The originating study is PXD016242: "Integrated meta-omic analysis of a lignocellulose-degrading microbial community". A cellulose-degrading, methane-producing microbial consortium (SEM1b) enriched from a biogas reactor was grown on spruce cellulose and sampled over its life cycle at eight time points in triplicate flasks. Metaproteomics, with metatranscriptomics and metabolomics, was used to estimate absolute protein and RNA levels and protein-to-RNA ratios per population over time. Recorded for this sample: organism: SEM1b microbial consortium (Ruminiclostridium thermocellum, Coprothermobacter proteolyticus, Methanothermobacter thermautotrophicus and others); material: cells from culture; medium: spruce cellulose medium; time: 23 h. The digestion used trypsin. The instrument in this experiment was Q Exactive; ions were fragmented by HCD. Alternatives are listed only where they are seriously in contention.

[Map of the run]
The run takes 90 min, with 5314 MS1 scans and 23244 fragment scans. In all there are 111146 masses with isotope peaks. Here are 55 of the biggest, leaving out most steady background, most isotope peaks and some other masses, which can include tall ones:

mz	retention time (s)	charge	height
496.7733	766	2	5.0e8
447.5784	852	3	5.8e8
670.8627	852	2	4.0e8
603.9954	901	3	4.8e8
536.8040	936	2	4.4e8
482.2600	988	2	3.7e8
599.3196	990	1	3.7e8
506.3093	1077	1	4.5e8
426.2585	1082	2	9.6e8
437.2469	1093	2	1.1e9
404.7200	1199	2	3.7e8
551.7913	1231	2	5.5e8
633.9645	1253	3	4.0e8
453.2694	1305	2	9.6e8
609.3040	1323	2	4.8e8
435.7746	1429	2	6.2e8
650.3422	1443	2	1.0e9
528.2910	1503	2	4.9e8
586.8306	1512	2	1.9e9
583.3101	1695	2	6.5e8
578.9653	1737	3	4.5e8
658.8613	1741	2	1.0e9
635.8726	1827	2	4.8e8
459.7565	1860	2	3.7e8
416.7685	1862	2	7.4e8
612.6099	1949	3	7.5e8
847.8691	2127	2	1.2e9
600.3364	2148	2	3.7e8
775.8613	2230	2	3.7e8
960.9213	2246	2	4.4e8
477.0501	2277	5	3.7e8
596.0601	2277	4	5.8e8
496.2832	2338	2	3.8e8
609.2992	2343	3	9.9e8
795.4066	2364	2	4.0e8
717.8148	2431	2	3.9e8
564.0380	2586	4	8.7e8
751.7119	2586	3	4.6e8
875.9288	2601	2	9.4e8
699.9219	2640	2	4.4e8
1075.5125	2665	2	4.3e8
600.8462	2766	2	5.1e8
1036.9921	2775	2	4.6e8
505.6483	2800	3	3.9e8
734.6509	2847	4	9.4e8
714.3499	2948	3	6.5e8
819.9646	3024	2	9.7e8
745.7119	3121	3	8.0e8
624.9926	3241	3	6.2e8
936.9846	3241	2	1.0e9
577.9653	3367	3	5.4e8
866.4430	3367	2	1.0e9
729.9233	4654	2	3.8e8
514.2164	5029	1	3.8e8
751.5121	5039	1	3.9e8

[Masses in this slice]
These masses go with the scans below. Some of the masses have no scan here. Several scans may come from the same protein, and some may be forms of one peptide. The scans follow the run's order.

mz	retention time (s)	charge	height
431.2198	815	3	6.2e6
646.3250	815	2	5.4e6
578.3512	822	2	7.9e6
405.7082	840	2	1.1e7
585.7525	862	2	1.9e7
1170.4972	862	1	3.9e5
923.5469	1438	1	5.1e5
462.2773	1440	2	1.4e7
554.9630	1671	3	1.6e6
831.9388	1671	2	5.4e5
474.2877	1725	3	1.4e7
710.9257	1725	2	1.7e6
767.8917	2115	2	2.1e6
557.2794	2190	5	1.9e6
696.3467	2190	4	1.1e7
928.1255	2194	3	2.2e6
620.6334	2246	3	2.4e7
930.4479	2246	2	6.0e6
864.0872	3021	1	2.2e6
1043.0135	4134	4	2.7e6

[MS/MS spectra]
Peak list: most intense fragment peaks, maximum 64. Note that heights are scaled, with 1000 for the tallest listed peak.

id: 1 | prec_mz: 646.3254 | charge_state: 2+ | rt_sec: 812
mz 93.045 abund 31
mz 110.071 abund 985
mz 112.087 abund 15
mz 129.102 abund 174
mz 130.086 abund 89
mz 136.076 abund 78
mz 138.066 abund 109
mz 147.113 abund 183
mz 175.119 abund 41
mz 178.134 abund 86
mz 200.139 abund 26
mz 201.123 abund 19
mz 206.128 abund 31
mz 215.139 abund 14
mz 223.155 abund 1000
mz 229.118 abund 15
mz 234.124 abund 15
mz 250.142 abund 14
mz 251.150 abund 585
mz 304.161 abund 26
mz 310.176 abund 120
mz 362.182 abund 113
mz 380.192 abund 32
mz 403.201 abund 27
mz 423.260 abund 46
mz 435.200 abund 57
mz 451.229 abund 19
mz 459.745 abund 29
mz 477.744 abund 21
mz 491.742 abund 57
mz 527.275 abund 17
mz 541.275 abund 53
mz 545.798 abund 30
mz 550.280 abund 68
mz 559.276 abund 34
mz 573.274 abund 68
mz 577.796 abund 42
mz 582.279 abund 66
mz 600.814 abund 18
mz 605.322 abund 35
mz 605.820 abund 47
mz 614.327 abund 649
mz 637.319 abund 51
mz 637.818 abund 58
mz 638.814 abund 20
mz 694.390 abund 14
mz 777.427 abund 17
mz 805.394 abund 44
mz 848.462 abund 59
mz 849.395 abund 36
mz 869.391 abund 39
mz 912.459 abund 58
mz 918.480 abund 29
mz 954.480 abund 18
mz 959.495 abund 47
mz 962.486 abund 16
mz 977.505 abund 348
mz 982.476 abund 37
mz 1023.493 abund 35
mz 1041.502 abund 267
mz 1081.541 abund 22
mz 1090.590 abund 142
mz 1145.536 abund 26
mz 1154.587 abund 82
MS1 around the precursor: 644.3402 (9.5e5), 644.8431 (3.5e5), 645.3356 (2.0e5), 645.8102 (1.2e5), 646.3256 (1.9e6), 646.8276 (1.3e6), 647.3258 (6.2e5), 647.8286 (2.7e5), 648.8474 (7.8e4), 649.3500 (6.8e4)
Peak labels: 223.155 a2, 110.071 imm H, 614.327 p-64^2, 251.150 b2, 977.505 y8-64, 1041.502 y8, 147.113 y1, 129.102 y1-18, 1090.590 y9-64, 310.176 y2, 362.182 b3-18, 130.086 y1-17, 1154.587 y9, 136.076 imm Y, 573.274 b9^2, 848.462 y7-64, 912.459 y7, 637.818 p-17^2, 435.200 b7^2, 491.742 b8^2, 637.319 p-18^2, 423.260 y3, 805.394 b7-64, 577.796 y9^2, 869.391 b7, 982.476 b8, 1023.493 y8-18, 380.192 b3, 545.798 y9-64^2, 918.480 b8-64, 1145.536 b9, 1081.541 b9-64, 451.229 b4, 201.123 DI-28 internal, 954.480 a8, 777.427 y6-64, 112.087 imm R-17, 229.118 DI internal, 694.390 y5
Ranking:
1. HIEAM[+15.9949]RDIYK [secure]

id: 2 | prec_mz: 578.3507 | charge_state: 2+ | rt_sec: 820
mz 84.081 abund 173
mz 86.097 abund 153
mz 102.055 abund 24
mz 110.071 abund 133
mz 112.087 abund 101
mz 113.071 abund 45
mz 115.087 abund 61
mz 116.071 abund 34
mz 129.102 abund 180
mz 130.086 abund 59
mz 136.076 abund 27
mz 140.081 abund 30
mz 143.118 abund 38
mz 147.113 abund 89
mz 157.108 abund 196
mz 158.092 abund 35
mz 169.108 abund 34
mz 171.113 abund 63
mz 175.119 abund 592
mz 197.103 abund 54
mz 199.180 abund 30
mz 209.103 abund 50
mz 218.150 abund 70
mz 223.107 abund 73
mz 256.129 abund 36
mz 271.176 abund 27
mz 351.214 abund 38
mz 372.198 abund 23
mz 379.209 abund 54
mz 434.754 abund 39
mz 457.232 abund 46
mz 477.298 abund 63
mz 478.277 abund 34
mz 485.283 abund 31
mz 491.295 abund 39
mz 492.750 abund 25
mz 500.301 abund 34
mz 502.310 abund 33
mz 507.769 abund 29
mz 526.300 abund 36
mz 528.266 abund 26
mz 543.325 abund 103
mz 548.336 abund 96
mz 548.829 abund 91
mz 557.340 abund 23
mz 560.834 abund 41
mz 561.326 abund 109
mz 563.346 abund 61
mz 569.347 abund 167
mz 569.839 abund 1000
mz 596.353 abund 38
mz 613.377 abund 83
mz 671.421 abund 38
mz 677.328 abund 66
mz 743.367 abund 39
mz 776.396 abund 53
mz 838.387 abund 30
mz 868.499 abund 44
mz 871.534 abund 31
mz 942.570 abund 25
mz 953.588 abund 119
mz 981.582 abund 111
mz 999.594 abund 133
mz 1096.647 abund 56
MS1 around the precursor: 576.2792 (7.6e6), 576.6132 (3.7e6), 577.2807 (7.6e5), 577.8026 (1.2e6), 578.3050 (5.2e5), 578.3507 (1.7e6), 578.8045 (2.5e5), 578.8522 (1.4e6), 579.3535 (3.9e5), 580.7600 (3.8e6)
Peak labels: 569.839 p-17^2, 175.119 y1, 157.108 y1-18, 84.081 imm K-17, 569.347 p-18^2, 86.097 imm L/I, 999.594 y10, 953.588 a10, 981.582 b10, 543.325 y5, 112.087 imm R-17, 613.377 b6, 197.103 b2-17, 868.499 b9, 491.295 b10^2, 434.754 b9^2, 671.421 y6, 596.353 b6-17, 256.129 PSA internal, 526.300 y5-17, 158.092 y1-17, 500.301 y10^2, 485.283 b5, 871.534 y8, 271.176 y2-17, 942.570 y9, 372.198 b4
Ranking:
1. RGASLKPSAIR [secure]
Further peaks fit a co-eluting peptide: VAAHVAC[+57.0215]EVAK (2+, m/z 577.80): 147.113 y1, 171.113 b2, 218.150 y2, 379.209 b4, 478.277 b5, 677.328 y6, 776.396 y7, 838.387 b8

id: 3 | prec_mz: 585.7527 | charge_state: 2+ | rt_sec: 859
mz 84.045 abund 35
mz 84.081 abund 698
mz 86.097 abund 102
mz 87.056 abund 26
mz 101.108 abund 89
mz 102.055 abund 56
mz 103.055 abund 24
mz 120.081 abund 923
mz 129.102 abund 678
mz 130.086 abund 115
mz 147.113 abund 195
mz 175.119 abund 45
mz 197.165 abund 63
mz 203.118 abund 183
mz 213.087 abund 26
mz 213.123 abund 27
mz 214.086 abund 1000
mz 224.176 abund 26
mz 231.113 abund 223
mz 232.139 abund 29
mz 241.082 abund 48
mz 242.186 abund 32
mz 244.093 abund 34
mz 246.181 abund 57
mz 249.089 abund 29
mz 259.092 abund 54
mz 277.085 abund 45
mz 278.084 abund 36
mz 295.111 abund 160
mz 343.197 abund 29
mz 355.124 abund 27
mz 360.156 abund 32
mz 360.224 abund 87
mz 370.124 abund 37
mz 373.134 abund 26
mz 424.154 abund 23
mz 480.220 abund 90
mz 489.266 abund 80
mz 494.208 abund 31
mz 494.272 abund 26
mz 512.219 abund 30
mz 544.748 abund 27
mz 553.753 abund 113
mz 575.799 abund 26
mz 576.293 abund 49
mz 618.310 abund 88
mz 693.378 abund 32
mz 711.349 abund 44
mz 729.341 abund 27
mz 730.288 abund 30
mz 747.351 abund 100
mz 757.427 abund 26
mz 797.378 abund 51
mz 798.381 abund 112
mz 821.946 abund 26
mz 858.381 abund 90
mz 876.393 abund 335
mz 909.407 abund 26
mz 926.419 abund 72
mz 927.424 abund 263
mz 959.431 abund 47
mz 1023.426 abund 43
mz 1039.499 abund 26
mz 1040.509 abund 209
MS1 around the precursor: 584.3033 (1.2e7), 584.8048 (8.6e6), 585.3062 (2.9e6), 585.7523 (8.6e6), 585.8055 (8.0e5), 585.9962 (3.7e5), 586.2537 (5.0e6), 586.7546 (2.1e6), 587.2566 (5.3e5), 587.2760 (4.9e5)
Peak labels: 120.081 imm F, 84.081 imm K-17, 129.102 y1-18, 876.393 y7, 231.113 b2-64, 147.113 y1, 295.111 b2, 130.086 y1-17, 553.753 p-64^2, 747.351 y6, 480.220 y8-64^2, 858.381 y7-18, 101.108 imm K, 618.310 y5, 360.224 y3, 489.266 y4, 246.181 y2, 102.055 imm E, 959.431 y8-64, 1023.426 y8, 84.045 imm E-18, 360.156 b3-64, 512.219 y8^2, 343.197 y3-17, 729.341 y6-18, 355.124 EEN-18 internal, 373.134 EEN internal, 87.056 imm N, 424.154 b3
Ranking:
1. FM[+15.9949]EEEENVK [secure]
Further peaks fit a co-eluting peptide: KLESSEYVGR (2+, m/z 584.30): 175.119 y1, 232.139 y2, 242.186 b2, 494.272 y4, 797.378 y7, 926.419 y8, 1039.499 y9

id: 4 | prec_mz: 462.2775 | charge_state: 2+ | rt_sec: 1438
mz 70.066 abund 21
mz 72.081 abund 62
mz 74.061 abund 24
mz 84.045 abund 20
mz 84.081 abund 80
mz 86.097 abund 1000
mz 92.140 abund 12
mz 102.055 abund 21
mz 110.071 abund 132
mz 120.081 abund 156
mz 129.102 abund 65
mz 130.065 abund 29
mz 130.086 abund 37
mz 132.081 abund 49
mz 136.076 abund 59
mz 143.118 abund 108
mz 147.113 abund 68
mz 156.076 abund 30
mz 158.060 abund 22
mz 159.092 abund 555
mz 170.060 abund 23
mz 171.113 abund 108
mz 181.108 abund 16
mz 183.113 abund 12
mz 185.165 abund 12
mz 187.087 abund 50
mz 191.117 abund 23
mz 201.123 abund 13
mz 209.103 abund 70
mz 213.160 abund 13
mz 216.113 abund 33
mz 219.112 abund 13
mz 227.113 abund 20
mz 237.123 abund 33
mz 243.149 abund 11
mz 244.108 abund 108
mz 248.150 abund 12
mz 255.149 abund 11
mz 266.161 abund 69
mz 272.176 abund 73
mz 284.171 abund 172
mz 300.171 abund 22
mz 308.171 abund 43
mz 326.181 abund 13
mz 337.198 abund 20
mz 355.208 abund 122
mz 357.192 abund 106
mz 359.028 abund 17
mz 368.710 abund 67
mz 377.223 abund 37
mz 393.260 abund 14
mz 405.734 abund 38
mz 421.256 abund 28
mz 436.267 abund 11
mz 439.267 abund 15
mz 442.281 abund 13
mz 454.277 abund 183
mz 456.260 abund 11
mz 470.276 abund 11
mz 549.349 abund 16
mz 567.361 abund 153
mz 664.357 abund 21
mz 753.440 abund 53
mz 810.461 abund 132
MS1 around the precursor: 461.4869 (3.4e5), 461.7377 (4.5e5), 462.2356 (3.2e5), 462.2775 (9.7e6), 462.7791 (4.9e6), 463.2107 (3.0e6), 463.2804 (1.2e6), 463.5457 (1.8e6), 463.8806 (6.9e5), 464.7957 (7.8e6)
Peak labels: 86.097 imm L/I, 159.092 imm W, 454.277 y4, 284.171 y2, 567.361 y5, 110.071 imm H, 810.461 y7, 355.208 y3, 171.113 b2, 244.108 GW internal, 143.118 a2, 357.192 b3, 84.081 imm K-17, 272.176 WI-28 internal, 209.103 AH internal, 266.161 y2-18, 147.113 y1, 368.710 y6-17^2, 129.102 y1-18, 72.081 imm V, 753.440 y6, 308.171 VAH internal, 405.734 y7^2, 130.086 y1-17, 377.223 y6^2, 216.113 GW-28 internal, 421.256 IVAH internal, 300.171 WI internal, 337.198 y3-18, 181.108 AH-28 internal, 442.281 a4, 213.160 IV internal, 185.165 IV-28 internal, 436.267 y4-18, 456.260 GWIV internal, 470.276 b4
Ranking:
1. LGWIVAHK [secure]

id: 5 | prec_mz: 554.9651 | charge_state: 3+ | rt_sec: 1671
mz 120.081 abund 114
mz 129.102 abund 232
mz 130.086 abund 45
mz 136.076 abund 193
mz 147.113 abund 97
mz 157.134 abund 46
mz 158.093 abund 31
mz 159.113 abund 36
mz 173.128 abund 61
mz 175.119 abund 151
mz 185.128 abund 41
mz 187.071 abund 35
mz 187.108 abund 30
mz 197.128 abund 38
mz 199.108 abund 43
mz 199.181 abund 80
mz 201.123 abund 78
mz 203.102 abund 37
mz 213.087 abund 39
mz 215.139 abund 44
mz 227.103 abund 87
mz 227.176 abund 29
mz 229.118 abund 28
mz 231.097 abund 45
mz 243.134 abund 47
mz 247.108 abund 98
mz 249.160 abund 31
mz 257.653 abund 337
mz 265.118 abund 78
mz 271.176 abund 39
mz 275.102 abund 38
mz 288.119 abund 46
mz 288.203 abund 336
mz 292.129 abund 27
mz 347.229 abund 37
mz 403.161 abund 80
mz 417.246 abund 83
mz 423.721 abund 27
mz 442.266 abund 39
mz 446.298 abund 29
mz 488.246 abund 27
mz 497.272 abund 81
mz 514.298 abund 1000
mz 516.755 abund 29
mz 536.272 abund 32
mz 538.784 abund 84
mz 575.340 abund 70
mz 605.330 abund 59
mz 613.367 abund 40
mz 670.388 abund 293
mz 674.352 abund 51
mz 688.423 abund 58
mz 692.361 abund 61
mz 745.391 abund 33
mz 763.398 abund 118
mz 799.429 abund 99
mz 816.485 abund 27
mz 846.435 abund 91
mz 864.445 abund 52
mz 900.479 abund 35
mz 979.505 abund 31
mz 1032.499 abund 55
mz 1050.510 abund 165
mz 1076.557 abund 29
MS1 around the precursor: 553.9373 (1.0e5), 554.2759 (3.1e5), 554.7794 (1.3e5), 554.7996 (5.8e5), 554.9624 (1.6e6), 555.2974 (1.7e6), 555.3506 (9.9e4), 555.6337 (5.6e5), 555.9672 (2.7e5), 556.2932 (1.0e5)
Peak labels: 514.298 y4, 257.653 y4^2, 288.203 y2, 670.388 y6, 136.076 imm Y, 1050.510 b10, 175.119 y1, 763.398 b7, 799.429 y7, 846.435 b8-18, 227.103 PE internal, 417.246 y3, 497.272 y4-17, 692.361 b6, 605.330 b5, 1032.499 b10-18, 864.445 b8, 674.352 b6-18, 243.134 LQ[+0.9840] internal, 157.134 AL-28 internal, 288.119 TEG internal, 231.097 TE internal, 215.139 LQ[+0.9840]-28 internal, 199.108 PE-28 internal, 185.128 AL internal, 613.367 y5, 442.266 b4, 213.087 TE-18 internal, 271.176 y2-17, 197.128 VP internal, 203.102 TE-28 internal, 900.479 y8, 187.071 EG internal, 745.391 b7-18, 158.093 y1-17, 516.755 b10-18^2, 423.721 b8-18^2, 488.246 b9-18^2
Ranking:
1. KALQ[+0.9840]YSATEGVPELR [probable]

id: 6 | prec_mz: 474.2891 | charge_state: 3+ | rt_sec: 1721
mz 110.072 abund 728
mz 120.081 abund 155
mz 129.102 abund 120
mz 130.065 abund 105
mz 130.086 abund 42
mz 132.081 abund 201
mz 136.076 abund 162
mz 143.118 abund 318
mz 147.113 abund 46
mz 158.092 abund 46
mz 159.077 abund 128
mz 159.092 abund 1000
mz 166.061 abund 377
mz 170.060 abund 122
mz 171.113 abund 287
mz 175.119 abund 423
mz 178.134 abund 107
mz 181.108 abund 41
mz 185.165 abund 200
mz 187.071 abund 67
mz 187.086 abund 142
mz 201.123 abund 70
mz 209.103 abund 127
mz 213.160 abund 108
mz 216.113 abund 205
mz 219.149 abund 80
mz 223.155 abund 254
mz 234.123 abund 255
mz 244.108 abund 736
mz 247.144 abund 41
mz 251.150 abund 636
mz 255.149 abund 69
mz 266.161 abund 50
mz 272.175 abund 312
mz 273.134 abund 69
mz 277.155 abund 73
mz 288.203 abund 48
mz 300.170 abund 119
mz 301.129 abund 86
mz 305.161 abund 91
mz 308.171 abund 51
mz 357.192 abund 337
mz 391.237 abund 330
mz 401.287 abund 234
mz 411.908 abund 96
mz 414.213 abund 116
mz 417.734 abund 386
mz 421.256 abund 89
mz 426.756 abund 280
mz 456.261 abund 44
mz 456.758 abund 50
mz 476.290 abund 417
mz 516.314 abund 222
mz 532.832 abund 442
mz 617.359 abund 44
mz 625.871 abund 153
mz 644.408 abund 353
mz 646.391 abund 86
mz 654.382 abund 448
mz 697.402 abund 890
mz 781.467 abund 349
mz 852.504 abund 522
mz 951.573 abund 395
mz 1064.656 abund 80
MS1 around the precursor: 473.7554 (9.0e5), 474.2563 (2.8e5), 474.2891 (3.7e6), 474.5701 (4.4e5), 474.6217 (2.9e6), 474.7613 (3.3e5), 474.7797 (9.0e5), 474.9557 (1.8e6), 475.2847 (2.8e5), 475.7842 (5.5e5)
Against scan 4, the neutral mass is about 497.31 Da heavier. Recurring here: scan 4's b2 and b3. Moved by the same mass: that scan's y1 to 644.408 (y5 here), y2 to 781.467 (y6 here), y3 to 852.504 (y7 here), y4 to 951.573 (y8 here), y5 to 1064.656 (y9 here).
Peak labels: 159.092 imm W, 244.108 GW internal, 110.072 imm H, 852.504 y7, 654.382 y11^2, 532.832 y9^2, 175.119 y1, 476.290 y8^2, 951.573 y8, 644.408 y5, 781.467 y6, 357.192 b3, 391.237 y6^2, 143.118 a2, 272.175 WI-28 internal, 171.113 b2, 426.756 y7^2, 401.287 y3, 516.314 y4, 216.113 GW-28 internal, 185.165 IV-28 internal, 625.871 y10^2, 209.103 AH internal, 300.170 WI internal, 213.160 IV internal, 421.256 IVAH internal, 1064.656 y9, 308.171 VAH internal, 266.161 HK internal, 288.203 y2, 158.092 y1-17, 617.359 y10-17^2, 456.261 GWIV internal, 181.108 AH-28 internal
Ranking:
1. LGWIVAHKDIIR [secure]

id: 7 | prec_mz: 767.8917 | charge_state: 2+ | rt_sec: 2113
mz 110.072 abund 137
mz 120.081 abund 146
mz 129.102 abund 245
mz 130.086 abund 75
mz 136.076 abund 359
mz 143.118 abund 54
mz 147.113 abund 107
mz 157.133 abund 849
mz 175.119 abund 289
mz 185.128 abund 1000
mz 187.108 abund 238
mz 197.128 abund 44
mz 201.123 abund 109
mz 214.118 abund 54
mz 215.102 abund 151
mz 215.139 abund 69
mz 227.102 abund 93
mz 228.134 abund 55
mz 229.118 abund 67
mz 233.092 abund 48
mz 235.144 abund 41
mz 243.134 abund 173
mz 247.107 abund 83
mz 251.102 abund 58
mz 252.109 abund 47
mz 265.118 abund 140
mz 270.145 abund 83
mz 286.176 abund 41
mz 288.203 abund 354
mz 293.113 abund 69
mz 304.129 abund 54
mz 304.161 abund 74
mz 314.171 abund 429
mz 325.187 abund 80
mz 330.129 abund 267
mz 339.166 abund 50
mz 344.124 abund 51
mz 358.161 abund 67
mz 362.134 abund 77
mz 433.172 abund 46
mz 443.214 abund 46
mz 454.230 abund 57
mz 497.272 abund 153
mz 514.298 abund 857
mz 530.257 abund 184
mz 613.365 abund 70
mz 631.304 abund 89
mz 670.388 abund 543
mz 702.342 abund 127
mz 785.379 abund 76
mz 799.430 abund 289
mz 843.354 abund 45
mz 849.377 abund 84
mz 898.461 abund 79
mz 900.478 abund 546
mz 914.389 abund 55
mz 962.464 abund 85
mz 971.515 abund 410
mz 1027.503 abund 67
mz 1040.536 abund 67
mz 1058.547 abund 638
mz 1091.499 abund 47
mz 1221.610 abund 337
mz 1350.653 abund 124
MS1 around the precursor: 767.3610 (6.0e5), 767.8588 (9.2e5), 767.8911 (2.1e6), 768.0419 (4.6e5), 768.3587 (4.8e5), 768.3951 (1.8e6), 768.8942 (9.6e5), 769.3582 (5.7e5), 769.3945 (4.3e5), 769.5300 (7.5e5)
Relative to scan 5, this peptide measures about 128.10 Da lighter. The peaks in common include scan 5's y1, y2, y4, y5, y6, y7 and y8.
Peak labels: 185.128 b2, 514.298 y4, 157.133 a2, 1058.547 y10, 900.478 y8, 670.388 y6, 314.171 b3, 971.515 y9, 136.076 imm Y, 288.203 y2, 1221.610 y11, 799.430 y7, 175.119 y1, 243.134 LQ[+0.9840] internal, 497.272 y4-17, 265.118 Q[+0.9840]Y-28 internal, 1350.653 y12, 227.102 PE internal, 613.365 y5, 215.139 LQ[+0.9840]-28 internal, 293.113 Q[+0.9840]Y internal, 1040.536 y10-18, 251.102 YS internal, 233.092 YS-18 internal, 197.128 VP internal, 286.176 a3
Ranking:
1. ALQ[+0.9840]YSATEGVPELR [secure]

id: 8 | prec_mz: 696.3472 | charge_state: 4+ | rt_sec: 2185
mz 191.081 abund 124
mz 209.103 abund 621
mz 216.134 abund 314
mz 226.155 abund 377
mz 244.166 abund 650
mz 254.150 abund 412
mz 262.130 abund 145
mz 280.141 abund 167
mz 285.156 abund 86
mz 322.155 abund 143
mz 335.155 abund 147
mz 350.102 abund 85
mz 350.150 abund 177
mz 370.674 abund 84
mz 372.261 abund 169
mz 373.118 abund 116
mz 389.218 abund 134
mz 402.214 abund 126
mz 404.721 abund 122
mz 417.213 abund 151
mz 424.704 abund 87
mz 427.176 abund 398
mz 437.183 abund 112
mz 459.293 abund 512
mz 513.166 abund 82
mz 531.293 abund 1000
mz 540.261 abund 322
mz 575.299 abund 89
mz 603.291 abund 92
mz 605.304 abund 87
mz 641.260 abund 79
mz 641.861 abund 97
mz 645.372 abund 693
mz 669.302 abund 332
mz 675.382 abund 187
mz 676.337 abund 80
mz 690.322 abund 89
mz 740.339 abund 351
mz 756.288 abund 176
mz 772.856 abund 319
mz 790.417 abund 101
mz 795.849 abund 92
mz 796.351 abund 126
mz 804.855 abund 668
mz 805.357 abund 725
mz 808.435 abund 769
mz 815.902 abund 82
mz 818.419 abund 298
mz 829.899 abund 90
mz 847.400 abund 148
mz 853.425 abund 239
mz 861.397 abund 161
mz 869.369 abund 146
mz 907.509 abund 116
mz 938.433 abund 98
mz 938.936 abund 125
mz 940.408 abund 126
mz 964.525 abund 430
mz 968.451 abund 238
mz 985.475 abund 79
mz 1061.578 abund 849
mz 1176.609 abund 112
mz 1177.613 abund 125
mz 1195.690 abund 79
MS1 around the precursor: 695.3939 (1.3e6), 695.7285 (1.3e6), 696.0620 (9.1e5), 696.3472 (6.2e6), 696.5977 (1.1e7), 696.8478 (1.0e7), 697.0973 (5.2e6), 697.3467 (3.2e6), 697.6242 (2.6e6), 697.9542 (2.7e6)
Peak labels: 531.293 y9^2, 1061.578 y9, 808.435 y6, 805.357 b14^2+i, 645.372 y5, 804.855 b14^2, 244.166 y2, 209.103 b2, 459.293 y4, 964.525 y8, 254.150 PGV internal, 427.176 b4, 226.155 y2-18, 740.339 b7, 669.302 b6, 540.261 b5, 216.134 SK internal, 853.425 b8, 968.451 b9, 350.150 YW internal, 372.261 y3, 280.141 b3, 861.397 b15^2, 417.213 PGVY internal, 335.155 b6^2, 262.130 b3-18, 322.155 YW-28 internal, 796.351 b14-18^2+i, 402.214 WSK internal, 938.936 b17^2+i, 404.721 y6^2, 907.509 y7, 437.183 YWS internal, 938.433 b17^2, 795.849 b14-18^2, 603.291 PGVYW internal, 690.322 PGVYWS internal, 605.304 b6-64, 350.102 M[+15.9949]SD internal, 370.674 b7^2, 513.166 YM[+15.9949]SD internal, 676.337 b7-64
Ranking:
1. HAAM[+15.9949]LEALDKYM[+15.9949]SDIPGVYWSKPK [secure]

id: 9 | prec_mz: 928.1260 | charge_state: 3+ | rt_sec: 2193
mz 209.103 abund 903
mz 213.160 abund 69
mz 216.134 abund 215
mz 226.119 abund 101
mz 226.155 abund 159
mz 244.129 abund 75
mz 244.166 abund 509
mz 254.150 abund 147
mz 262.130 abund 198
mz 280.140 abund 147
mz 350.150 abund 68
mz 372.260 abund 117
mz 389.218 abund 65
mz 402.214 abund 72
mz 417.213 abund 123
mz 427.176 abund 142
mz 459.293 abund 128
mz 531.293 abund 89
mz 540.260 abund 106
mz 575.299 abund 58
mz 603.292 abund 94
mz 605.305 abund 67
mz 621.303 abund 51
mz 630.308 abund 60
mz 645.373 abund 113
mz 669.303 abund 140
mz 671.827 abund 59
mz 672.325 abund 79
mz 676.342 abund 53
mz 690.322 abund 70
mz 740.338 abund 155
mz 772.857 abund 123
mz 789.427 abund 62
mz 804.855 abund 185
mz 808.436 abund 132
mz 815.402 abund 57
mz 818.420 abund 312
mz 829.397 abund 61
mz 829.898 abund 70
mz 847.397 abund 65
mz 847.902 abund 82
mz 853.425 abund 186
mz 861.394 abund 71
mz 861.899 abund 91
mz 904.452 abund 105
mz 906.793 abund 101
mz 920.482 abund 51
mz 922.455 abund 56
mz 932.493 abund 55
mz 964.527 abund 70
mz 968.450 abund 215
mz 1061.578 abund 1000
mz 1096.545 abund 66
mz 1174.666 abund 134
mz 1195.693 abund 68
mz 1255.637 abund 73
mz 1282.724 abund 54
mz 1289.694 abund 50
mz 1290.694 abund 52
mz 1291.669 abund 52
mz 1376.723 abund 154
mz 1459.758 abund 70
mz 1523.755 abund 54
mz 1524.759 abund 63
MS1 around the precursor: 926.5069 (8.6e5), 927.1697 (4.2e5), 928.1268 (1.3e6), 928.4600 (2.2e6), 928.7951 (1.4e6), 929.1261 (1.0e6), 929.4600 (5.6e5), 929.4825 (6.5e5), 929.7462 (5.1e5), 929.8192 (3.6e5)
Same neutral mass as scan 8, at another charge and at about the same time. Recurring here: scan 8's y2, y3, y4, y5, y6, y8, y9 and y9^2.
Peak labels: 1061.578 y9, 209.103 b2, 244.166 y2, 968.450 b9, 216.134 SK internal, 262.130 b3-18, 853.425 b8, 804.855 b14^2, 226.155 y2-18, 740.338 b7, 1376.723 y12, 254.150 PGV internal, 280.140 b3, 427.176 b4, 669.303 b6, 1174.666 y10, 808.436 y6, 459.293 y4, 417.213 PGVY internal, 372.260 y3, 645.373 y5, 540.260 b5, 904.452 b9-64, 906.793 p-64^3, 603.292 PGVYW internal, 861.899 b15^2+i, 531.293 y9^2, 244.129 DK internal, 402.214 WSK internal, 861.394 b15^2, 690.322 PGVYWS internal, 1459.758 y13-64, 964.527 y8, 350.150 YW internal, 605.305 b6-64, 1096.545 b10, 1524.759 y13+i, 789.427 b8-64, 630.308 b11^2, 922.455 p-17^3, 1523.755 y13, 676.342 b7-64, 1290.694 y11+i, 621.303 b11-18^2, 1289.694 y11
Ranking:
1. HAAM[+15.9949]LEALDKYM[+15.9949]SDIPGVYWSKPK [secure]

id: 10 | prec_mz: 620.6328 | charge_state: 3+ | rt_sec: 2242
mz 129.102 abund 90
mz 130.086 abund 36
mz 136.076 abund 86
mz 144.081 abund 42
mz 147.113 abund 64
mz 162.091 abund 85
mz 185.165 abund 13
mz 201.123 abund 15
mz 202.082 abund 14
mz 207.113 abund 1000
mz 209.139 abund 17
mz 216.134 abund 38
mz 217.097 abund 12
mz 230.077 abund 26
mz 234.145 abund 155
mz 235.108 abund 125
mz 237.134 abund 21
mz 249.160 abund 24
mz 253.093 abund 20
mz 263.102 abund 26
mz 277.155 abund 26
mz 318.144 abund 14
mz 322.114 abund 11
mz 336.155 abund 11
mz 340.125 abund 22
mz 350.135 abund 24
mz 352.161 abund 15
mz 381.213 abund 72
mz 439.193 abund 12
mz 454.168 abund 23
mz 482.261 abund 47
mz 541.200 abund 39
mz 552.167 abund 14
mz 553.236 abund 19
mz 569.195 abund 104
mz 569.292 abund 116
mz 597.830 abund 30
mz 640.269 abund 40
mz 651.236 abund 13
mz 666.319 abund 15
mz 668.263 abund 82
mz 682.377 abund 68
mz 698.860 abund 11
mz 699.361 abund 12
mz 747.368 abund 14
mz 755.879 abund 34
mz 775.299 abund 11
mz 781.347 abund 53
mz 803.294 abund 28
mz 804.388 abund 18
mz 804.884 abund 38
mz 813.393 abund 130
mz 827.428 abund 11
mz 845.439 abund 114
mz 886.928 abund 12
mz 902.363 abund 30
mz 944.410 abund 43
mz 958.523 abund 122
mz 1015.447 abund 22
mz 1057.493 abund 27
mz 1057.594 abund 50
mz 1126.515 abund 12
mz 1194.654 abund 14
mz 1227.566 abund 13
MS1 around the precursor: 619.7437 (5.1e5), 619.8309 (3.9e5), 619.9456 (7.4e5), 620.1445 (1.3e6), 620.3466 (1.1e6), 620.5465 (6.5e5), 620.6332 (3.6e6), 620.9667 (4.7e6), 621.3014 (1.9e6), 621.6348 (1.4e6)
Peak labels: 207.113 a2, 234.145 y2, 813.393 y14^2, 235.108 b2, 958.523 y8, 569.292 y5, 845.439 y7, 129.102 y1-18, 136.076 imm Y, 381.213 y3, 682.377 y6, 147.113 y1, 1057.594 y9, 482.261 y4, 216.134 y2-18, 130.086 y1-17, 755.879 y13^2, 597.830 y10^2, 902.363 b8, 803.294 b7, 277.155 IY internal, 230.077 DN internal, 263.102 FD internal, 249.160 IY-28 internal, 350.135 b3, 454.168 NSDH internal, 1015.447 b9, 340.125 SDH internal, 237.134 HV internal, 253.093 DH internal, 804.388 y14-18^2, 209.139 HV-28 internal, 352.161 DHV internal, 201.123 LS internal, 202.082 NS internal, 318.144 STF-18 internal, 747.368 y13-17^2, 1194.654 y10, 439.193 SDHV internal, 699.361 y12^2+i, 886.928 y15^2, 217.097 b2-18, 322.114 SDH-18 internal, 698.860 y12^2, 336.155 STF internal, 827.428 y7-18, 775.299 a7
Ranking:
1. SFDNSDHVIYLSTFSK [secure]

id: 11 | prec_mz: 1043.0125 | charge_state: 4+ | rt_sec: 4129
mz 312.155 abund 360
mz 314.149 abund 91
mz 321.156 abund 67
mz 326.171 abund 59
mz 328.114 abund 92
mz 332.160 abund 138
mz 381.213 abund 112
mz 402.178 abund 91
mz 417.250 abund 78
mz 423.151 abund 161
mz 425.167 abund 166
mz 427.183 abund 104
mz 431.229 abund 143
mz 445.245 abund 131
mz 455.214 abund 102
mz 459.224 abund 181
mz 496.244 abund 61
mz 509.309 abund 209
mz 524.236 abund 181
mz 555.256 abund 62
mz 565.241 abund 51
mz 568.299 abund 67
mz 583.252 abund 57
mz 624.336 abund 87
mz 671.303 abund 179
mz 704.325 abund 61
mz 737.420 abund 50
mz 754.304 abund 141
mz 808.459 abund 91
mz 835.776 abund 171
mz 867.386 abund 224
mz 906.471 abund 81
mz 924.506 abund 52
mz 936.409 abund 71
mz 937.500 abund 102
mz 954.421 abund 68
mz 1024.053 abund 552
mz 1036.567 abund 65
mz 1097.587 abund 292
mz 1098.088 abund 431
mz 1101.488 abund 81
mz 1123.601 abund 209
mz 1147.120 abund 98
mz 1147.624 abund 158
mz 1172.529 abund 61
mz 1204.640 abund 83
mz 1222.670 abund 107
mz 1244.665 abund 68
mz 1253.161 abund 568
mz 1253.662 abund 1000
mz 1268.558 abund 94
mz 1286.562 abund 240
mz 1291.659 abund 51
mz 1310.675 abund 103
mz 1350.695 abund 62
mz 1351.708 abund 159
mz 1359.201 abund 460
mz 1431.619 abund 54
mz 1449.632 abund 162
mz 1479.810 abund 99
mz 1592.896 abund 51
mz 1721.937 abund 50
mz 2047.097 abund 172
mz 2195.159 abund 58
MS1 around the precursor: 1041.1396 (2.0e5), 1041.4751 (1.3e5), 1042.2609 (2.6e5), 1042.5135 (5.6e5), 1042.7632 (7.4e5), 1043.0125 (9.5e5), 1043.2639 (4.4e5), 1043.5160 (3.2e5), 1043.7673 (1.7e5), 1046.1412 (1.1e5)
Peak labels: 1253.662 y22^2+i, 1253.161 y22^2, 1024.053 y18^2, 1359.201 y24^2, 1098.088 y19^2+i, 312.155 PDV internal, 1097.587 y19^2, 1286.562 b13, 867.386 b8, 509.309 y4, 1123.601 y10, 524.236 PDPDV internal, 459.224 PDVF internal, 671.303 PDPDVF internal, 2047.097 y18, 835.776 y22^3, 425.167 PDPD internal, 1449.632 b14, 423.151 b4, 1351.708 y12, 1147.624 y20^2+i, 754.304 b7, 332.160 PSF internal, 445.245 PSFI internal, 381.213 y3, 1222.670 y11, 427.183 DPDV internal, 1310.675 y23^2, 937.500 y8, 455.214 PVEE internal, 1479.810 y13, 1147.120 y20^2, 1268.558 b13-18, 328.114 DPD internal, 808.459 y7, 314.149 PSF-18 internal, 624.336 y5, 1204.640 y21^2, 1101.488 b10, 906.471 y24^3, 936.409 b9-18, 954.421 b9, 568.299 PVEEL internal, 1036.567 y9, 1350.695 y24-17^2, 1172.529 b11, 326.171 PVE internal, 1431.619 b14-18, 1592.896 y14, 737.420 y6, 1721.937 y15
Ranking:
1. YSGDPSFISFAGGYPDPDVFPVEELKEVSVEALDKYAK selected as M+3 [secure]

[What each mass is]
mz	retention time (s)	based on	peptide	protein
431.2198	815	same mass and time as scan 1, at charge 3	HIEAM[+15.9949]RDIYK	Aminotransferase, class I (B5Y814)
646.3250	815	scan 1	HIEAM[+15.9949]RDIYK	Aminotransferase, class I (B5Y814)
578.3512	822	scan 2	RGASLKPSAIR	Aminotransferase, class I (B5Y814)
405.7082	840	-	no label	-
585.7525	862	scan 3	FM[+15.9949]EEEENVK	Aminotransferase, class I (B5Y814)
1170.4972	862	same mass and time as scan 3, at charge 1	FM[+15.9949]EEEENVK	Aminotransferase, class I (B5Y814)
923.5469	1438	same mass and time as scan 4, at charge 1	LGWIVAHK	Aminotransferase, class I (B5Y814)
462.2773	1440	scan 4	LGWIVAHK	Aminotransferase, class I (B5Y814)
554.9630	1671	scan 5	KALQ[+0.9840]YSATEGVPELR	Aminotransferase, class I (B5Y814)
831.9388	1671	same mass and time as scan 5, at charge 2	KALQ[+0.9840]YSATEGVPELR	Aminotransferase, class I (B5Y814)
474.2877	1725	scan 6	LGWIVAHKDIIR	Aminotransferase, class I (B5Y814)
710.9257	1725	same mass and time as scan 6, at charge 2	LGWIVAHKDIIR	Aminotransferase, class I (B5Y814)
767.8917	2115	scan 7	ALQ[+0.9840]YSATEGVPELR	Aminotransferase, class I (B5Y814)
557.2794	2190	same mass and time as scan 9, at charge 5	HAAM[+15.9949]LEALDKYM[+15.9949]SDIPGVYWSKPK	Aminotransferase, class I (B5Y814)
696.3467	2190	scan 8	HAAM[+15.9949]LEALDKYM[+15.9949]SDIPGVYWSKPK	Aminotransferase, class I (B5Y814)
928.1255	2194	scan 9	HAAM[+15.9949]LEALDKYM[+15.9949]SDIPGVYWSKPK	Aminotransferase, class I (B5Y814)
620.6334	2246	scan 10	SFDNSDHVIYLSTFSK	Aminotransferase, class I (B5Y814)
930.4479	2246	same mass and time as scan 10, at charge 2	SFDNSDHVIYLSTFSK	Aminotransferase, class I (B5Y814)
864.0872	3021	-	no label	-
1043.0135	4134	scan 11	YSGDPSFISFAGGYPDPDVFPVEELKEVSVEALDKYAK selected as M+3	Aminotransferase, class I (B5Y814)

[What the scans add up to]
- Scans 1, 2, 3, 4, 5, 6, 7, 8, 9, 10 and 11: 10 peptides of Aminotransferase, class I (COPRO5265_0556, B5Y814, Coprothermobacter proteolyticus). These scans cover residues 10-20, 25-77, 83-91, 229-244, 252-263, 296-305 and 308-331 of its 406 residues.